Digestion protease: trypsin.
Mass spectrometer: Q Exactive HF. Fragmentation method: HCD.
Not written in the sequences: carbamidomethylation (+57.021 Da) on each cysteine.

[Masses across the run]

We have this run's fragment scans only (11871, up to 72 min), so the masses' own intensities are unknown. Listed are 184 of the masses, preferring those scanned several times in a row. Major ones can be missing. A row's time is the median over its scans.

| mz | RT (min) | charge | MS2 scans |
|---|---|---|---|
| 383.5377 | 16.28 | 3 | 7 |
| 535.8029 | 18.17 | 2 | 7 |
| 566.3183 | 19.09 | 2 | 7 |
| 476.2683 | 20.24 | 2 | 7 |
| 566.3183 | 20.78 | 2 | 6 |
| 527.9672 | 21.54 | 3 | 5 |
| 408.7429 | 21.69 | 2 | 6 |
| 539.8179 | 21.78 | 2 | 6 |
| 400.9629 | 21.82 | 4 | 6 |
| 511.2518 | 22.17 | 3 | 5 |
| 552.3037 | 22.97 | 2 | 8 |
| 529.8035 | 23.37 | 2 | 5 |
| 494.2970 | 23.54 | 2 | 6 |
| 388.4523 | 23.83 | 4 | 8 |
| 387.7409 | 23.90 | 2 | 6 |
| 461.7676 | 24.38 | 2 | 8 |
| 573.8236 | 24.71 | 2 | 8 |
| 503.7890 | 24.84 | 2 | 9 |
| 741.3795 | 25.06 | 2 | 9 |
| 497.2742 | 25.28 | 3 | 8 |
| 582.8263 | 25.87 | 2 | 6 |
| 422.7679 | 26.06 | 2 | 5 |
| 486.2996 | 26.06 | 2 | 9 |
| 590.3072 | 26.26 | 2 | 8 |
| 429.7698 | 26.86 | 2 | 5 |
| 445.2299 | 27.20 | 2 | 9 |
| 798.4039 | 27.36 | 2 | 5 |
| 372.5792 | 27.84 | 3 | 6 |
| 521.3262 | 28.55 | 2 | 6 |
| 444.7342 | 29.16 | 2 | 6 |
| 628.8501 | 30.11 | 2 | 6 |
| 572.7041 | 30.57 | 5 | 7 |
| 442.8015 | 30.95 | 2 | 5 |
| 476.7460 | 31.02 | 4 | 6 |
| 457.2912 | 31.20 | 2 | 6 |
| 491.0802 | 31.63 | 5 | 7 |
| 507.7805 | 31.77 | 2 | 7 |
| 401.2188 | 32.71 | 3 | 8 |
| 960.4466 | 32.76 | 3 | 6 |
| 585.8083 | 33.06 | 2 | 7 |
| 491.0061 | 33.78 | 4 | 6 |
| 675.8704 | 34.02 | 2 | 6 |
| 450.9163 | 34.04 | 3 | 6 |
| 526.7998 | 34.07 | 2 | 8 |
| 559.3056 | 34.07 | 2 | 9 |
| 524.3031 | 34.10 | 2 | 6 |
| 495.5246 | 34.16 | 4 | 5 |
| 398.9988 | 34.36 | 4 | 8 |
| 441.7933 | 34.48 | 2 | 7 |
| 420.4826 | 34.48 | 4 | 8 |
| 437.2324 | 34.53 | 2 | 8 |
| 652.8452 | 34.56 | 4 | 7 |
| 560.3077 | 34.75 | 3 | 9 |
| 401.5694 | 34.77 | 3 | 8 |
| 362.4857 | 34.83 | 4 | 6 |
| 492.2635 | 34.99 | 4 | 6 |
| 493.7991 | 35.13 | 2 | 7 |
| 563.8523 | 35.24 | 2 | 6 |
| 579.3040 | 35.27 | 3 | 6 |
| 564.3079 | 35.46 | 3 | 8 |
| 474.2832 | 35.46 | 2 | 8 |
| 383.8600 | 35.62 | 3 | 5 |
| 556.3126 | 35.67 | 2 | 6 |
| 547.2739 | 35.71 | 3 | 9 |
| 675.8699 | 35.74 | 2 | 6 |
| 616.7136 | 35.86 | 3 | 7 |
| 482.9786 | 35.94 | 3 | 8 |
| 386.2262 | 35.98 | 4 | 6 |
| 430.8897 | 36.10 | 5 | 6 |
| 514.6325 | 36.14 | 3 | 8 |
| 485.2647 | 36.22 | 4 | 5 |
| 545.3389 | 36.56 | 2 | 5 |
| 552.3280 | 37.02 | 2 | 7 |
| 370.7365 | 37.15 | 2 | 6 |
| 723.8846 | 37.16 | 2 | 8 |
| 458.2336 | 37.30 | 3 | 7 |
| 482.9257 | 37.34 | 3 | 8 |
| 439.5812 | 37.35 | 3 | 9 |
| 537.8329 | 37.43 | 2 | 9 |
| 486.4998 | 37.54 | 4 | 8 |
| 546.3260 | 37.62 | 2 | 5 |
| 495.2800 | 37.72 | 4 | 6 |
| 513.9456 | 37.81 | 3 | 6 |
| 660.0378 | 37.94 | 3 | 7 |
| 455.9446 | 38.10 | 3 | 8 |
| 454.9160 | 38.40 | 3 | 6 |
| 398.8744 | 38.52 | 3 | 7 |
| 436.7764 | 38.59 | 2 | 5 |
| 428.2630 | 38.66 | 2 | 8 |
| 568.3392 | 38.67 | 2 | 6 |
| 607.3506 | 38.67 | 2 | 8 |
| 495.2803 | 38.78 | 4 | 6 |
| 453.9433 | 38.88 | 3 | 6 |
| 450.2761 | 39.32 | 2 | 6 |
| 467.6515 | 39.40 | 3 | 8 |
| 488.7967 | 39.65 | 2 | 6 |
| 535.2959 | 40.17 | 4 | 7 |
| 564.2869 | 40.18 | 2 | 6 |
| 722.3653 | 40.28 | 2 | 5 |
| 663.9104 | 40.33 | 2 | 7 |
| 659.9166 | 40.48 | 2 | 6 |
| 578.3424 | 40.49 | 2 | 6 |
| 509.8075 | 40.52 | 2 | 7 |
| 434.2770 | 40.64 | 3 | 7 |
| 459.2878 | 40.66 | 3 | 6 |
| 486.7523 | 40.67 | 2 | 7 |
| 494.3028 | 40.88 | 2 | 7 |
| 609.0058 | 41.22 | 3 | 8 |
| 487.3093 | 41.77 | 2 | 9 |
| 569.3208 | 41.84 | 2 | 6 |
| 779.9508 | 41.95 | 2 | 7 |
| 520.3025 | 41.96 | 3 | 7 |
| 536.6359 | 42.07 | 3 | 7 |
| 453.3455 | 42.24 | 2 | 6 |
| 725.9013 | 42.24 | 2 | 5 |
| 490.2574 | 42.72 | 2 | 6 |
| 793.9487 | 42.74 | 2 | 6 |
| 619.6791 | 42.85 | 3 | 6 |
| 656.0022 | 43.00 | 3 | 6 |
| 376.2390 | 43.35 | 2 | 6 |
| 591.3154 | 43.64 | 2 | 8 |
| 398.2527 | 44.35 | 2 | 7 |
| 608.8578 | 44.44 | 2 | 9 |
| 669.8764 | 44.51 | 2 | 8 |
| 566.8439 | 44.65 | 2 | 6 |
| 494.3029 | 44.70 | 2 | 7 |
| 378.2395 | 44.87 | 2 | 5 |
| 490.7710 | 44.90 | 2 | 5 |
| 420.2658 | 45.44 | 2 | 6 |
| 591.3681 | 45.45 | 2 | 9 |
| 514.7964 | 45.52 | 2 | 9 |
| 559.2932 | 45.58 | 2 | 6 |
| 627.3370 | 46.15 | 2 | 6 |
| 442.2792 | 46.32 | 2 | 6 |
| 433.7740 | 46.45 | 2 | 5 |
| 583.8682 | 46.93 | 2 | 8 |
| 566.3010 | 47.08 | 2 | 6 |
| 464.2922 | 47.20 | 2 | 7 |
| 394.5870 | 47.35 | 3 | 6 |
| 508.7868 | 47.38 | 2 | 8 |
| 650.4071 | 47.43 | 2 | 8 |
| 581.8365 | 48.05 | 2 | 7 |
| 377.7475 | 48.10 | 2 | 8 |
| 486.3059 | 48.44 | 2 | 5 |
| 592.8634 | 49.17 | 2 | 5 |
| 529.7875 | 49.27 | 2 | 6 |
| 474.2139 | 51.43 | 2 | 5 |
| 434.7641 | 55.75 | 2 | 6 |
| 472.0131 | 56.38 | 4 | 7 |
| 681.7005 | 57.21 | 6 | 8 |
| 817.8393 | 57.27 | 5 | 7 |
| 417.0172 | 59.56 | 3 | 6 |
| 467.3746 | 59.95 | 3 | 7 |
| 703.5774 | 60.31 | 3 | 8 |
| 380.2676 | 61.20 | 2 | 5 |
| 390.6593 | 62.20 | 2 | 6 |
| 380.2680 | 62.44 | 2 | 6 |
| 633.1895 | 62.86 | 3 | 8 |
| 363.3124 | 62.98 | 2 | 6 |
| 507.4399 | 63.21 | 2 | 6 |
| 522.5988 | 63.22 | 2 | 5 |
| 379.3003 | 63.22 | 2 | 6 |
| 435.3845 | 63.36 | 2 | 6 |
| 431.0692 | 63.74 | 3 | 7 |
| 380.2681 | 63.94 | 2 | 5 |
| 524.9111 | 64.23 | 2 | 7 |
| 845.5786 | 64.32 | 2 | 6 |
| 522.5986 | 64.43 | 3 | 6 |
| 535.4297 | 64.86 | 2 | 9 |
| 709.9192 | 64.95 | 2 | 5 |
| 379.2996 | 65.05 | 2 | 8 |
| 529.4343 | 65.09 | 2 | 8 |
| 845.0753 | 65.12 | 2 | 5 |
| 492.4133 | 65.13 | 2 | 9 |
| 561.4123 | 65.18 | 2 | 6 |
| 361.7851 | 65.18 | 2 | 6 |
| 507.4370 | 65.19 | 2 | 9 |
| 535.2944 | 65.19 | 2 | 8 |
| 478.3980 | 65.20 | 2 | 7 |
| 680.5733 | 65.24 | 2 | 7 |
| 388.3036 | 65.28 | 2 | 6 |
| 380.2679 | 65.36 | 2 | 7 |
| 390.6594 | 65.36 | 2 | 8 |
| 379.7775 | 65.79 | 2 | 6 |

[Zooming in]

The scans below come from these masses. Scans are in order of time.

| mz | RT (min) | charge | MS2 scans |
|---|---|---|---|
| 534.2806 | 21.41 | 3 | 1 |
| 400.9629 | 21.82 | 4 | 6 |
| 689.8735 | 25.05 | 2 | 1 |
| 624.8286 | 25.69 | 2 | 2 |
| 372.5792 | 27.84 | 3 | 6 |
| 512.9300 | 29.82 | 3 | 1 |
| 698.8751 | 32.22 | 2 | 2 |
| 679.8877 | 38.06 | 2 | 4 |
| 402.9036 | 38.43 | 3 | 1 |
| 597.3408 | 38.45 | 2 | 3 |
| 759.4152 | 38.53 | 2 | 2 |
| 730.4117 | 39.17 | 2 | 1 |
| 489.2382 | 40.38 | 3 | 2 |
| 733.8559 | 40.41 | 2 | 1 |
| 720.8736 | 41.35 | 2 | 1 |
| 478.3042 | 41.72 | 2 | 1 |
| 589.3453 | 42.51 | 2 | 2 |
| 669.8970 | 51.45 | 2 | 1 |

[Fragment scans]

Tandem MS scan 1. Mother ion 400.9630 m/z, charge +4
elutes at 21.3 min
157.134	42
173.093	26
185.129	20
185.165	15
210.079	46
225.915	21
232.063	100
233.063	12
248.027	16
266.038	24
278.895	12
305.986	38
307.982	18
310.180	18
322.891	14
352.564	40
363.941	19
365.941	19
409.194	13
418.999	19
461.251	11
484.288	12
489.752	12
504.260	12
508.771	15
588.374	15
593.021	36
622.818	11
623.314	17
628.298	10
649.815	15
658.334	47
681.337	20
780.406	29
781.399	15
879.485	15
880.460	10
What each peak is:
310.180: y2
681.337: y5
780.406: y6
879.485: y7
508.771: y8^2+
622.818: y10^2+
658.334: y11^2+
173.093: b2
649.815: y11-NH3^2+
Interpretation: TAIANNHVVSFHYK
Conf.: 99%

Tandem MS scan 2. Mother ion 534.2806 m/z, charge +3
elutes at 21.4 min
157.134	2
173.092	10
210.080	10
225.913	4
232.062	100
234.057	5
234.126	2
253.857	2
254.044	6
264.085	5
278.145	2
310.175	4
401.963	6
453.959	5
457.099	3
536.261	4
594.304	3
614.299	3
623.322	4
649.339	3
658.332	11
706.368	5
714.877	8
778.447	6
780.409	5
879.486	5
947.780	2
The same neutral mass as scan 1, in a different charge state and at about the same time. Recurring here: scan 1's b2, y2, y6, y7 and y11^2+.
What each peak is:
310.175: y2
594.304: y4
780.409: y6
879.486: y7
658.332: y11^2+
714.877: y12^2+
173.092: b2
614.299: y10-NH3^2+
706.368: y12-NH3^2+
Interpretation: TAIANNHVVSFHYK
Conf.: 90%

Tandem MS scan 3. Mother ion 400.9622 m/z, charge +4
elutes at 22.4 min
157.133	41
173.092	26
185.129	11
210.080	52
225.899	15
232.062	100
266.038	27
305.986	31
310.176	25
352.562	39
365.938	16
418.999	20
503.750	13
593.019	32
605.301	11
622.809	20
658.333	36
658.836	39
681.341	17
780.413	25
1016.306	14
The same neutral mass as scan 2, in a different charge state. Recurring here: that scan's b2, y2, y6 and y11^2+.
What each peak is:
310.176: y2
681.341: y5
780.413: y6
622.809: y10^2+
658.333: y11^2+
173.092: b2
658.836: y11^2+ isotope
Interpretation: TAIANNHVVSFHYK
Conf.: 90%

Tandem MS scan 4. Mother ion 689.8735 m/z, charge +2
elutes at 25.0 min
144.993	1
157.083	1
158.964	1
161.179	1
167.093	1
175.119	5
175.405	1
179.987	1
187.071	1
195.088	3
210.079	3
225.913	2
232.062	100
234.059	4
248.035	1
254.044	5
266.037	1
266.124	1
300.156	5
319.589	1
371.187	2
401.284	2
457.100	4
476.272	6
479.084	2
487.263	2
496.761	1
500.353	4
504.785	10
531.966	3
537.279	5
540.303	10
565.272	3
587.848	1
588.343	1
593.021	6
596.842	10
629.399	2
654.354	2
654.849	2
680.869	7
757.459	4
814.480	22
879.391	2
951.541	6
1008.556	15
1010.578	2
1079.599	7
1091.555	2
What each peak is:
175.119: y1
401.284: y3
500.353: y4
629.399: y5
757.459: y6
814.480: y7
951.541: y8
476.272: y8^2+
1008.556: y9
504.785: y9^2+
1079.599: y10
540.303: y10^2+
596.842: y11^2+
654.354: y12^2+
187.071: b2
300.156: b3
371.187: b4
565.272: b6
879.391: b9
1091.555: b11
587.848: y11-H2O^2+
537.279: b11-H2O^2+
680.869: prec-H2O^2+
167.093: internal-GH-CO
195.088: internal-GH
266.124: internal-AGH
Interpretation: ADIAGHGQEVLIR
Conf.: 90%

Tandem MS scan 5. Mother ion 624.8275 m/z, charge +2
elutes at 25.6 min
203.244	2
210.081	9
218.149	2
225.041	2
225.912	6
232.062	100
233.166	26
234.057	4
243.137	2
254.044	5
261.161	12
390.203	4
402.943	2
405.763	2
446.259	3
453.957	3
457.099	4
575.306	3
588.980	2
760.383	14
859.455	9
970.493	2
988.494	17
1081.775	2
What each peak is:
218.149: y2
446.259: y4
575.306: y5
760.383: y7
859.455: y8
988.494: y9
261.161: b2
390.203: b3
970.493: y9-H2O
233.166: a2
Interpretation: FLEVGQEVEAK
Conf.: 99%

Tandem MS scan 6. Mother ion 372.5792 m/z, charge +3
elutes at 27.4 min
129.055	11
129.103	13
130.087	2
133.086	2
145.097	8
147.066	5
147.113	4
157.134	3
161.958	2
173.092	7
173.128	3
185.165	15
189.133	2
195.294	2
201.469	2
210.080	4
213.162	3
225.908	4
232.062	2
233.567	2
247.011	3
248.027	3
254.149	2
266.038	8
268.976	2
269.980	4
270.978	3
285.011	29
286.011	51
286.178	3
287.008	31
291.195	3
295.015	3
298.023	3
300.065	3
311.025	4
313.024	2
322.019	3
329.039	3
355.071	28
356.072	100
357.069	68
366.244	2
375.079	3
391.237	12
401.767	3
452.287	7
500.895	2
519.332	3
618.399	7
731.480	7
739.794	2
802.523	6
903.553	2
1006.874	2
What each peak is:
147.113: y1
391.237: y3
519.332: y4
618.399: y5
731.480: y6
366.244: y6^2+
802.523: y7
401.767: y7^2+
903.553: y8
452.287: y8^2+
213.162: b2
129.103: y1-H2O
130.087: y1-NH3
185.165: a2
Interpretation: LVTAIVKPFK
Conf.: 90%

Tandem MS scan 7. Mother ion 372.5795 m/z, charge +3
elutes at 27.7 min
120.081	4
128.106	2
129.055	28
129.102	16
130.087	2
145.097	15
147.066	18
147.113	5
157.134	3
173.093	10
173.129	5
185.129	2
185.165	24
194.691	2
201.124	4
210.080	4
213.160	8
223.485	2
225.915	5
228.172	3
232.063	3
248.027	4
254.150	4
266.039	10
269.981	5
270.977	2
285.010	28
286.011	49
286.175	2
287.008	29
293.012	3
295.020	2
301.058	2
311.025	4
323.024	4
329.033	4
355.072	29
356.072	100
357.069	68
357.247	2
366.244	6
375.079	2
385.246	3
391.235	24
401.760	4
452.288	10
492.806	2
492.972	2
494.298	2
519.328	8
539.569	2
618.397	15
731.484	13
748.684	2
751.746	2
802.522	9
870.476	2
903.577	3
Same precursor as scan 6 and at about the same time. Shared peaks include that scan's y3, y4, y5, y6, y6^2+, y7, y7^2+ and y8^2+.
What each peak is:
147.113: y1
391.235: y3
519.328: y4
618.397: y5
731.484: y6
366.244: y6^2+
802.522: y7
401.760: y7^2+
903.577: y8
452.288: y8^2+
213.160: b2
385.246: b4
129.102: y1-H2O
130.087: y1-NH3
185.165: a2
286.175: internal-TAI
120.081: imm(F)
Interpretation: LVTAIVKPFK
Conf.: 99%

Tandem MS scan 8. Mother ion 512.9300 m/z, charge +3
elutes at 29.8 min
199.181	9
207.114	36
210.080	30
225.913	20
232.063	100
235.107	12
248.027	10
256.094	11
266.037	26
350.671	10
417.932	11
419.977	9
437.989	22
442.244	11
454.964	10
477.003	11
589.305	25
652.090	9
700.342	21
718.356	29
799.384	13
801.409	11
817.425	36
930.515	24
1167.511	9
What each peak is:
442.244: y4
589.305: y5
718.356: y6
817.425: y7
930.515: y8
235.107: b2
700.342: y6-H2O
350.671: y6-H2O^2+
801.409: b8-H2O
207.114: a2
Interpretation: YAEGSVLVEFGHTK
Conf.: 90%

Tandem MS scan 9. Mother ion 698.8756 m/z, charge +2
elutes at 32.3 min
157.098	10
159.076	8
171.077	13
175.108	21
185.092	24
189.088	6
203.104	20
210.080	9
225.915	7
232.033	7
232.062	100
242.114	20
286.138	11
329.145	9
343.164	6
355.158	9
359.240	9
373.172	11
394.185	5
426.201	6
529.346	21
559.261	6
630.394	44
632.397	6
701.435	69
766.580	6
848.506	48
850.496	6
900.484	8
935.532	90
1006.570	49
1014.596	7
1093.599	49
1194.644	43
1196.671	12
What each peak is:
359.240: y3
529.346: y5
630.394: y6
701.435: y7
848.506: y8
935.532: y9
1006.570: y10
1093.599: y11
1194.644: y12
203.104: b2
185.092: b2-H2O
286.138: b3-H2O
373.172: b4-H2O
175.108: a2
159.076: internal-SA
171.077: internal-TS-H2O
189.088: internal-TS
Interpretation: TTTSASFATGLALR
Conf.: 99%

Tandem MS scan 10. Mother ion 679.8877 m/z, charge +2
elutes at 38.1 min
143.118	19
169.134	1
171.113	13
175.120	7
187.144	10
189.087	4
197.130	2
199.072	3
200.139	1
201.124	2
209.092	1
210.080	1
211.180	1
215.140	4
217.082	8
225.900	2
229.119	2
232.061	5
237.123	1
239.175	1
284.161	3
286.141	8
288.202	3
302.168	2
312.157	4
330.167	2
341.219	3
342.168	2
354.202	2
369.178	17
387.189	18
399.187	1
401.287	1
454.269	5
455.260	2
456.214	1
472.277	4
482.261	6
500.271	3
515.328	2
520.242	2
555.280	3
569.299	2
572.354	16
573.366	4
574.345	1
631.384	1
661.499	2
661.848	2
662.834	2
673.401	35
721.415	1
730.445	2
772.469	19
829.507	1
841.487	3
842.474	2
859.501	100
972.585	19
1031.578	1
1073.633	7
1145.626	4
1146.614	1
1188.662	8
What each peak is:
175.120: y1
288.202: y2
401.287: y3
515.328: y4
572.354: y5
673.401: y6
772.469: y7
859.501: y8
972.585: y9
1073.633: y10
1188.662: y11
171.113: b2
286.141: b3
387.189: b4
500.271: b5
841.487: y8-H2O
842.474: y8-NH3
369.178: b4-H2O
482.261: b5-H2O
569.299: b6-H2O
143.118: a2
472.277: a5
187.144: internal-TI-CO
189.087: internal-DT-CO
197.130: internal-TI-H2O
199.072: internal-DT-H2O
201.124: internal-IS
215.140: internal-TI
217.082: internal-DT
229.119: internal-LD
312.157: internal-LDT-H2O
330.167: internal-LDT
341.219: internal-NIL
Interpretation: GLDTISVTGNILR
Conf.: 99%

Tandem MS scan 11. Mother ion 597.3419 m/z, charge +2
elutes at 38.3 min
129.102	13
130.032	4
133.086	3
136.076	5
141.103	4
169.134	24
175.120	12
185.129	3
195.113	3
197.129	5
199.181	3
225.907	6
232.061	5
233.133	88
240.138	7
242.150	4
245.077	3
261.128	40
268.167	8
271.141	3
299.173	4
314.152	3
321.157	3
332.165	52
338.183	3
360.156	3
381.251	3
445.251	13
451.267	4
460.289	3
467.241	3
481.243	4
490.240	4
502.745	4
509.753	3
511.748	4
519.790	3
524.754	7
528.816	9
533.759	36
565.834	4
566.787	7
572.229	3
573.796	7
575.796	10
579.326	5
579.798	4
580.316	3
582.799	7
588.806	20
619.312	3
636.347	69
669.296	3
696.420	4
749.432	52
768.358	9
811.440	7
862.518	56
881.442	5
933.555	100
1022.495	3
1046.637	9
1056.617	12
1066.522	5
What each peak is:
175.120: y1
338.183: y2
451.267: y3
579.326: y4
636.347: y5
749.432: y6
862.518: y7
933.555: y8
1046.637: y9
261.128: b2
332.165: b3
445.251: b4
321.157: y2-NH3
197.129: b2-CH4SO
268.167: b3-CH4SO
314.152: b3-H2O
381.251: b4-CH4SO
233.133: a2
185.129: internal-IA
242.150: internal-QL
299.173: internal-IGQ
136.076: imm(Y)
Interpretation: M[Oxidation]IALIGQLYR
Conf.: 99%

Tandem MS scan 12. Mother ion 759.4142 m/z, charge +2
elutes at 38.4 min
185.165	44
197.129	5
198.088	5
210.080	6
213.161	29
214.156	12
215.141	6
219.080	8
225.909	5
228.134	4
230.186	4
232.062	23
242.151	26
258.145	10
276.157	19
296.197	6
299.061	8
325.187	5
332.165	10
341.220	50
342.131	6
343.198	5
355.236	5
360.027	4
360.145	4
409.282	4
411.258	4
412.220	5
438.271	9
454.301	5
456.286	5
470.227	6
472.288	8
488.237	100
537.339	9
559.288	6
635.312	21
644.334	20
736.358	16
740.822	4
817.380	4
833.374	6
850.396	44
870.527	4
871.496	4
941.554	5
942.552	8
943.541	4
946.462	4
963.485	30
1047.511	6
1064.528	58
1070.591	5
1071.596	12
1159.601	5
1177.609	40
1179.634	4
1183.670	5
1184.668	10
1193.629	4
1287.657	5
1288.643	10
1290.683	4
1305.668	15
What each peak is:
276.157: y2
488.237: y4
635.312: y5
736.358: y6
850.396: y7
963.485: y8
1064.528: y9
1177.609: y10
1305.668: y11
213.161: b2
341.220: b3
454.301: b4
258.145: y2-H2O
470.227: y4-H2O
833.374: y7-NH3
946.462: y8-NH3
1047.511: y9-NH3
1159.601: y10-H2O
1287.657: y11-H2O
1288.643: y11-NH3
644.334: y11-H2O^2+
537.339: b5-H2O
185.165: a2
197.129: internal-LT-H2O
214.156: internal-LQ-CO
215.141: internal-LT
228.134: internal-IN
242.151: internal-LQ
325.187: internal-QLT-H2O
342.131: internal-PDE
343.198: internal-QLT
355.236: internal-LQL
456.286: internal-LQLT
Interpretation: VLQLTINTFPDEK
Conf.: 99%
Looks chimeric with: M[Oxidation]ALLEADVALPVTR, charge 2, m/z 757.92; its peaks: b2 219.080, b3 332.165, y4 472.288, y10 1070.591, y11 1183.670

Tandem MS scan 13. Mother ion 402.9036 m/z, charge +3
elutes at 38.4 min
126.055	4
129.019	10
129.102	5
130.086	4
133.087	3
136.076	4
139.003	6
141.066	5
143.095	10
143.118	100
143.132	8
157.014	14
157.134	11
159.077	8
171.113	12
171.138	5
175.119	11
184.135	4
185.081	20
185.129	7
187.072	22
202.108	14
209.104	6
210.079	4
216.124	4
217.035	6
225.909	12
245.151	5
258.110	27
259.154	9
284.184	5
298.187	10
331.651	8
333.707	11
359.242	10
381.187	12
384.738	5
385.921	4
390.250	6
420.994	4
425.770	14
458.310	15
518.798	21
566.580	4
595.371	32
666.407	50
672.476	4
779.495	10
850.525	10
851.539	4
What each peak is:
175.119: y1
359.242: y3
458.310: y4
595.371: y5
298.187: y5^2+
666.407: y6
333.707: y6^2+
779.495: y7
390.250: y7^2+
850.525: y8
425.770: y8^2+
518.798: y10^2+
171.113: b2
143.118: a2
157.134: internal-AI-CO
159.077: internal-GE-CO
185.129: internal-AI
187.072: internal-GE
209.104: internal-AH
258.110: internal-GEA
Interpretation: GIGEAIAHVLAR
Conf.: 99%

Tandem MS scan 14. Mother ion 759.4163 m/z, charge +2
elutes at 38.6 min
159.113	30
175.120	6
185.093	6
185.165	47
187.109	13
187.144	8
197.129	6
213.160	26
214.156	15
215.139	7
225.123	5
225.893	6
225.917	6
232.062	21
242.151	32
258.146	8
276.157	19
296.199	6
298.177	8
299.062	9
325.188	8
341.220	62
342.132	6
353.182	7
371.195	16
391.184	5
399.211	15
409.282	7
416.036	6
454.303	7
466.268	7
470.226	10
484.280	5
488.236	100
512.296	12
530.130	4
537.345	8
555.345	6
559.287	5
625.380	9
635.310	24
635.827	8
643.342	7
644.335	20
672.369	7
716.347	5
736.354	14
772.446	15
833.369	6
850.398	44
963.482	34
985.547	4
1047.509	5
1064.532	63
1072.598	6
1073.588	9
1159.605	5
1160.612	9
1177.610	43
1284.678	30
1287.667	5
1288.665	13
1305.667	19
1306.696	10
The same precursor as scan 12 and at about the same time. Recurring here: that scan's y4, y5, y6, y7, y8, y9, y10 and y11.
What each peak is:
276.157: y2
391.184: y3
488.236: y4
635.310: y5
736.354: y6
850.398: y7
963.482: y8
1064.532: y9
1177.610: y10
1305.667: y11
213.160: b2
341.220: b3
454.303: b4
258.146: y2-H2O
470.226: y4-H2O
833.369: y7-NH3
1047.509: y9-NH3
1159.605: y10-H2O
1287.667: y11-H2O
644.335: y11-H2O^2+
537.345: b5-H2O
185.165: a2
187.144: internal-LT-CO
197.129: internal-LT-H2O
214.156: internal-LQ-CO
215.139: internal-LT
242.151: internal-LQ
342.132: internal-PDE
Interpretation: VLQLTINTFPDEK
Conf.: 99%

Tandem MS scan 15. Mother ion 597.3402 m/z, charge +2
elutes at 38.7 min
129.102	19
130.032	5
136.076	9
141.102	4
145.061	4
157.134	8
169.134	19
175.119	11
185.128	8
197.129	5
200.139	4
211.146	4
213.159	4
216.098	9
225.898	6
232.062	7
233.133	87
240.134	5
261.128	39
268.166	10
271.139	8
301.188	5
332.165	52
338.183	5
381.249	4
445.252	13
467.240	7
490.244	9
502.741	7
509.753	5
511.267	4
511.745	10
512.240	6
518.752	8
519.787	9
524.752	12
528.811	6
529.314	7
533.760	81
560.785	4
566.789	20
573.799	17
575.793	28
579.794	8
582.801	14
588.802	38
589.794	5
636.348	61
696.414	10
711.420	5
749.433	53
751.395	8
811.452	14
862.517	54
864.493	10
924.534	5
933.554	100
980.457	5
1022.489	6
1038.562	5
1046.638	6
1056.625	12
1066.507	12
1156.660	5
The same precursor as scan 11 and at about the same time. Shared peaks include that scan's b4, y1, y2, y5, y6, y7, y8 and y9.
What each peak is:
175.119: y1
338.183: y2
636.348: y5
749.433: y6
862.517: y7
933.554: y8
1046.638: y9
261.128: b2
332.165: b3
445.252: b4
197.129: b2-CH4SO
268.166: b3-CH4SO
381.249: b4-CH4SO
233.133: a2
157.134: internal-IA-CO
185.128: internal-IA
136.076: imm(Y)
Interpretation: M[Oxidation]IALIGQLYR
Conf.: 99%

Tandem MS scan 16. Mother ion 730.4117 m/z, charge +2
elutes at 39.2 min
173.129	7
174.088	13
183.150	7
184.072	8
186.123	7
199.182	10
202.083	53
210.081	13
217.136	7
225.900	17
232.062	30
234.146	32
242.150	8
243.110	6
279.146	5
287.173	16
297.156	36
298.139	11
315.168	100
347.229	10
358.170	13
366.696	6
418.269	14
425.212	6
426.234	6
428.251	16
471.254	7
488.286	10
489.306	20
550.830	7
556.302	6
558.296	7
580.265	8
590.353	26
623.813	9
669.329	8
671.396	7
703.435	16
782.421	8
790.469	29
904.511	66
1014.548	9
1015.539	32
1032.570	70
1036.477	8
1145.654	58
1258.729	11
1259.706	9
What each peak is:
234.146: y2
347.229: y3
418.269: y4
489.306: y5
590.353: y6
703.435: y7
790.469: y8
904.511: y9
1032.570: y10
1145.654: y11
1258.729: y12
202.083: b2
315.168: b3
428.251: b4
556.302: b5
1014.548: y10-H2O
1015.539: y10-NH3
184.072: b2-H2O
297.156: b3-H2O
298.139: b3-NH3
174.088: a2
287.173: a3
242.150: internal-LQ
243.110: internal-QN
Interpretation: NSLLQNSLTAAISK
Conf.: 99%

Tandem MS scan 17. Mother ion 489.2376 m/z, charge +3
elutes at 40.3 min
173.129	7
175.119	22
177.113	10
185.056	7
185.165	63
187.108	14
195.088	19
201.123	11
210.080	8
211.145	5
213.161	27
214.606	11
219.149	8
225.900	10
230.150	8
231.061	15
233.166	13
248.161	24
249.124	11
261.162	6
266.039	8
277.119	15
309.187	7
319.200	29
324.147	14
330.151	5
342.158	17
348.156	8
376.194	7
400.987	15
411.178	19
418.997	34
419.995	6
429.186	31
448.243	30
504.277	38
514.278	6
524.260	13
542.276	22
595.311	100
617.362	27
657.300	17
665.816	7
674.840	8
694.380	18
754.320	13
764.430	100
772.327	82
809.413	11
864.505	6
What each peak is:
248.161: y2
319.200: y3
448.243: y4
595.311: y5
694.380: y6
809.413: y7
195.088: b2
342.158: b3
429.186: b4
542.276: b5
657.300: b6
772.327: b7
230.150: y2-H2O
324.147: b3-H2O
411.178: b4-H2O
524.260: b5-H2O
754.320: b7-H2O
514.278: a5
173.129: internal-SL-CO
201.123: internal-SL
231.061: internal-DD
249.124: internal-FE-CO
277.119: internal-FE
348.156: internal-FEA
Interpretation: HGFSLDDVFEATK
Conf.: 99%

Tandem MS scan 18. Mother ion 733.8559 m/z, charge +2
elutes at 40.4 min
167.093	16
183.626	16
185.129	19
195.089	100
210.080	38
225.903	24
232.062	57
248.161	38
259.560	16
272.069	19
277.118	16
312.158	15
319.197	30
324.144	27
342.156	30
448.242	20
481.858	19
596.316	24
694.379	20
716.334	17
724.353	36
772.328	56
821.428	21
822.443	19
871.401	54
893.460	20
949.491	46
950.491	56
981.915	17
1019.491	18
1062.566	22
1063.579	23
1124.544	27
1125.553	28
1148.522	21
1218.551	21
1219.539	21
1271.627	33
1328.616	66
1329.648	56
What each peak is:
248.161: y2
319.197: y3
448.242: y4
694.379: y6
1124.544: y10
1271.627: y11
1328.616: y12
195.089: b2
342.156: b3
772.328: b7
871.401: b8
1218.551: b11
1019.491: y9-H2O
324.144: b3-H2O
167.093: a2
724.353: prec-H2O^2+
277.118: internal-FE
1125.553: y10 isotope
Interpretation: HGFSLDDVFEATK selected as M+1
Conf.: 99%

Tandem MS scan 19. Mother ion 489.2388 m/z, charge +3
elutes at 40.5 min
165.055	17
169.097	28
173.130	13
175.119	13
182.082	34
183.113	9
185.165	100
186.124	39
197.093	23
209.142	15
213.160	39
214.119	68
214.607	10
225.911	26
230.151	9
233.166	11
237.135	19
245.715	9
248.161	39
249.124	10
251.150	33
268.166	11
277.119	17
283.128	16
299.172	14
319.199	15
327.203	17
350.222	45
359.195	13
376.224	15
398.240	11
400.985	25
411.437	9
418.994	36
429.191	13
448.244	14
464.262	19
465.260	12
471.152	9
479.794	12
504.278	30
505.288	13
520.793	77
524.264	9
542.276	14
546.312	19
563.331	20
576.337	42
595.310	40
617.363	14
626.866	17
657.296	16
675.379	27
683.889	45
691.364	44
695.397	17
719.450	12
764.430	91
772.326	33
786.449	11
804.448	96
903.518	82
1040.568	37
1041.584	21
Same precursor as scan 17 and at about the same time. Recurring here: that scan's b4, b5, b6, b7, y2, y3, y4 and y5.
What each peak is:
248.161: y2
319.199: y3
448.244: y4
595.310: y5
429.191: b4
542.276: b5
657.296: b6
772.326: b7
230.151: y2-H2O
524.264: b5-H2O
Interpretation: HGFSLDDVFEATK
Conf.: 90%
Looks chimeric with: VNVLHVLDSLQTK, charge 3, m/z 489.29; its peaks: b2 214.119, y3 376.224, b5 563.331, y5 576.337, y6 691.364, y7 804.448, y8 903.518

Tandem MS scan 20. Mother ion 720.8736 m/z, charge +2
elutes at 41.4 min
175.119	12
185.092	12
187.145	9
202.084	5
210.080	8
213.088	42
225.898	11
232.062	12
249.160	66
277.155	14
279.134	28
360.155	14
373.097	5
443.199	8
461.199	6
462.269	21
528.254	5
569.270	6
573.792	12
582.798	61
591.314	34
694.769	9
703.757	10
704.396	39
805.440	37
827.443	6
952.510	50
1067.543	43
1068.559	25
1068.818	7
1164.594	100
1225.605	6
What each peak is:
175.119: y1
462.269: y4
591.314: y5
704.396: y6
805.440: y7
952.510: y8
1067.543: y9
1164.594: y10
582.798: y10^2+
277.155: b2
573.792: y10-H2O^2+
249.160: a2
185.092: internal-PD-CO
213.088: internal-PD
360.155: internal-PDF
Interpretation: YLPDFTLESSLR
Conf.: 99%

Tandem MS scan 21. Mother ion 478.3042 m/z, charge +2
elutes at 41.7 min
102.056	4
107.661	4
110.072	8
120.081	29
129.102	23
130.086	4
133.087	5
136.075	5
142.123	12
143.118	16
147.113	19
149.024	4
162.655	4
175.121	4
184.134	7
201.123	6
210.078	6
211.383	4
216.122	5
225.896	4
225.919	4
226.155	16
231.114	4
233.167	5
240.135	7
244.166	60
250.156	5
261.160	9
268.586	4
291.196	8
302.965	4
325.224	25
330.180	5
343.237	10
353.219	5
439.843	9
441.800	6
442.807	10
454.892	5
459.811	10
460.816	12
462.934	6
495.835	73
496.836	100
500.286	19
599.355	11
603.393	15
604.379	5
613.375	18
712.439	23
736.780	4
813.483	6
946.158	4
What each peak is: -
Interpretation: unassigned

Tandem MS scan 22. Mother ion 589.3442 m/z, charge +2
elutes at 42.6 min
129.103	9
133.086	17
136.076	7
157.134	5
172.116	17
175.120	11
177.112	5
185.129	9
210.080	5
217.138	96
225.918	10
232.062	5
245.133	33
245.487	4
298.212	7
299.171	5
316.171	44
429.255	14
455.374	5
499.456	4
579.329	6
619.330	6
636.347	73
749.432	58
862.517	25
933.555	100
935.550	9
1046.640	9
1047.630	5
Compared with scan 15, the neutral mass is about 15.99 Da lighter. Shared peaks include scan 15's y1, y5, y6, y7, y8 and y9. Shifted by that mass: scan 15's b2 to 245.133, b3 to 316.171, b4 to 429.255.
What each peak is:
175.120: y1
579.329: y4
636.347: y5
749.432: y6
862.517: y7
933.555: y8
1046.640: y9
245.133: b2
316.171: b3
429.255: b4
217.138: a2
157.134: internal-IA-CO
185.129: internal-IA
298.212: internal-IAL
299.171: internal-IGQ
136.076: imm(Y)
Interpretation: MIALIGQLYR
Conf.: 99%

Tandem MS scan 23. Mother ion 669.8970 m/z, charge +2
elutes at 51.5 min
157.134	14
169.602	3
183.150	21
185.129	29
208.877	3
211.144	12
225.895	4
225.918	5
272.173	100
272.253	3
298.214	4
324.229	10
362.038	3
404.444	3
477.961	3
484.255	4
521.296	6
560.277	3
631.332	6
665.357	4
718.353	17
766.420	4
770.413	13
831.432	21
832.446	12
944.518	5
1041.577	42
What each peak is:
272.173: y2
484.255: y4
631.332: y5
718.353: y6
831.432: y7
944.518: y8
1041.577: y9
521.296: y9^2+
185.129: b2
298.214: b3
157.134: a2
183.150: internal-LP-CO
211.144: internal-LP
324.229: internal-LLP
Interpretation: ALLPILSFPDPR
Conf.: 99%

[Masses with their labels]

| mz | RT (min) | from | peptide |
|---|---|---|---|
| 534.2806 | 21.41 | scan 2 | TAIANNHVVSFHYK |
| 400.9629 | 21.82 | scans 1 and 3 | TAIANNHVVSFHYK |
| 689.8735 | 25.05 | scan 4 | ADIAGHGQEVLIR |
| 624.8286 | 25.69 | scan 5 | FLEVGQEVEAK |
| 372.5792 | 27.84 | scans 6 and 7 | LVTAIVKPFK |
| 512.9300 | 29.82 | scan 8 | YAEGSVLVEFGHTK |
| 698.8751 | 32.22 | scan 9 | TTTSASFATGLALR |
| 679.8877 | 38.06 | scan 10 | GLDTISVTGNILR |
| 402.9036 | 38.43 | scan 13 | GIGEAIAHVLAR |
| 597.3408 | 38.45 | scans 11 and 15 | M[Oxidation]IALIGQLYR |
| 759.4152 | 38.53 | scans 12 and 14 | VLQLTINTFPDEK |
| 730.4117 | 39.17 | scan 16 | NSLLQNSLTAAISK |
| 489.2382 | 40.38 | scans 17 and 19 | HGFSLDDVFEATK |
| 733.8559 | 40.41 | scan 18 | HGFSLDDVFEATK selected as M+1 |
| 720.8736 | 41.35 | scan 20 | YLPDFTLESSLR |
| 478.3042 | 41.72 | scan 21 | unknown |
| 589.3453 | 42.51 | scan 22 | MIALIGQLYR |
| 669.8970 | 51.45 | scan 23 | ALLPILSFPDPR |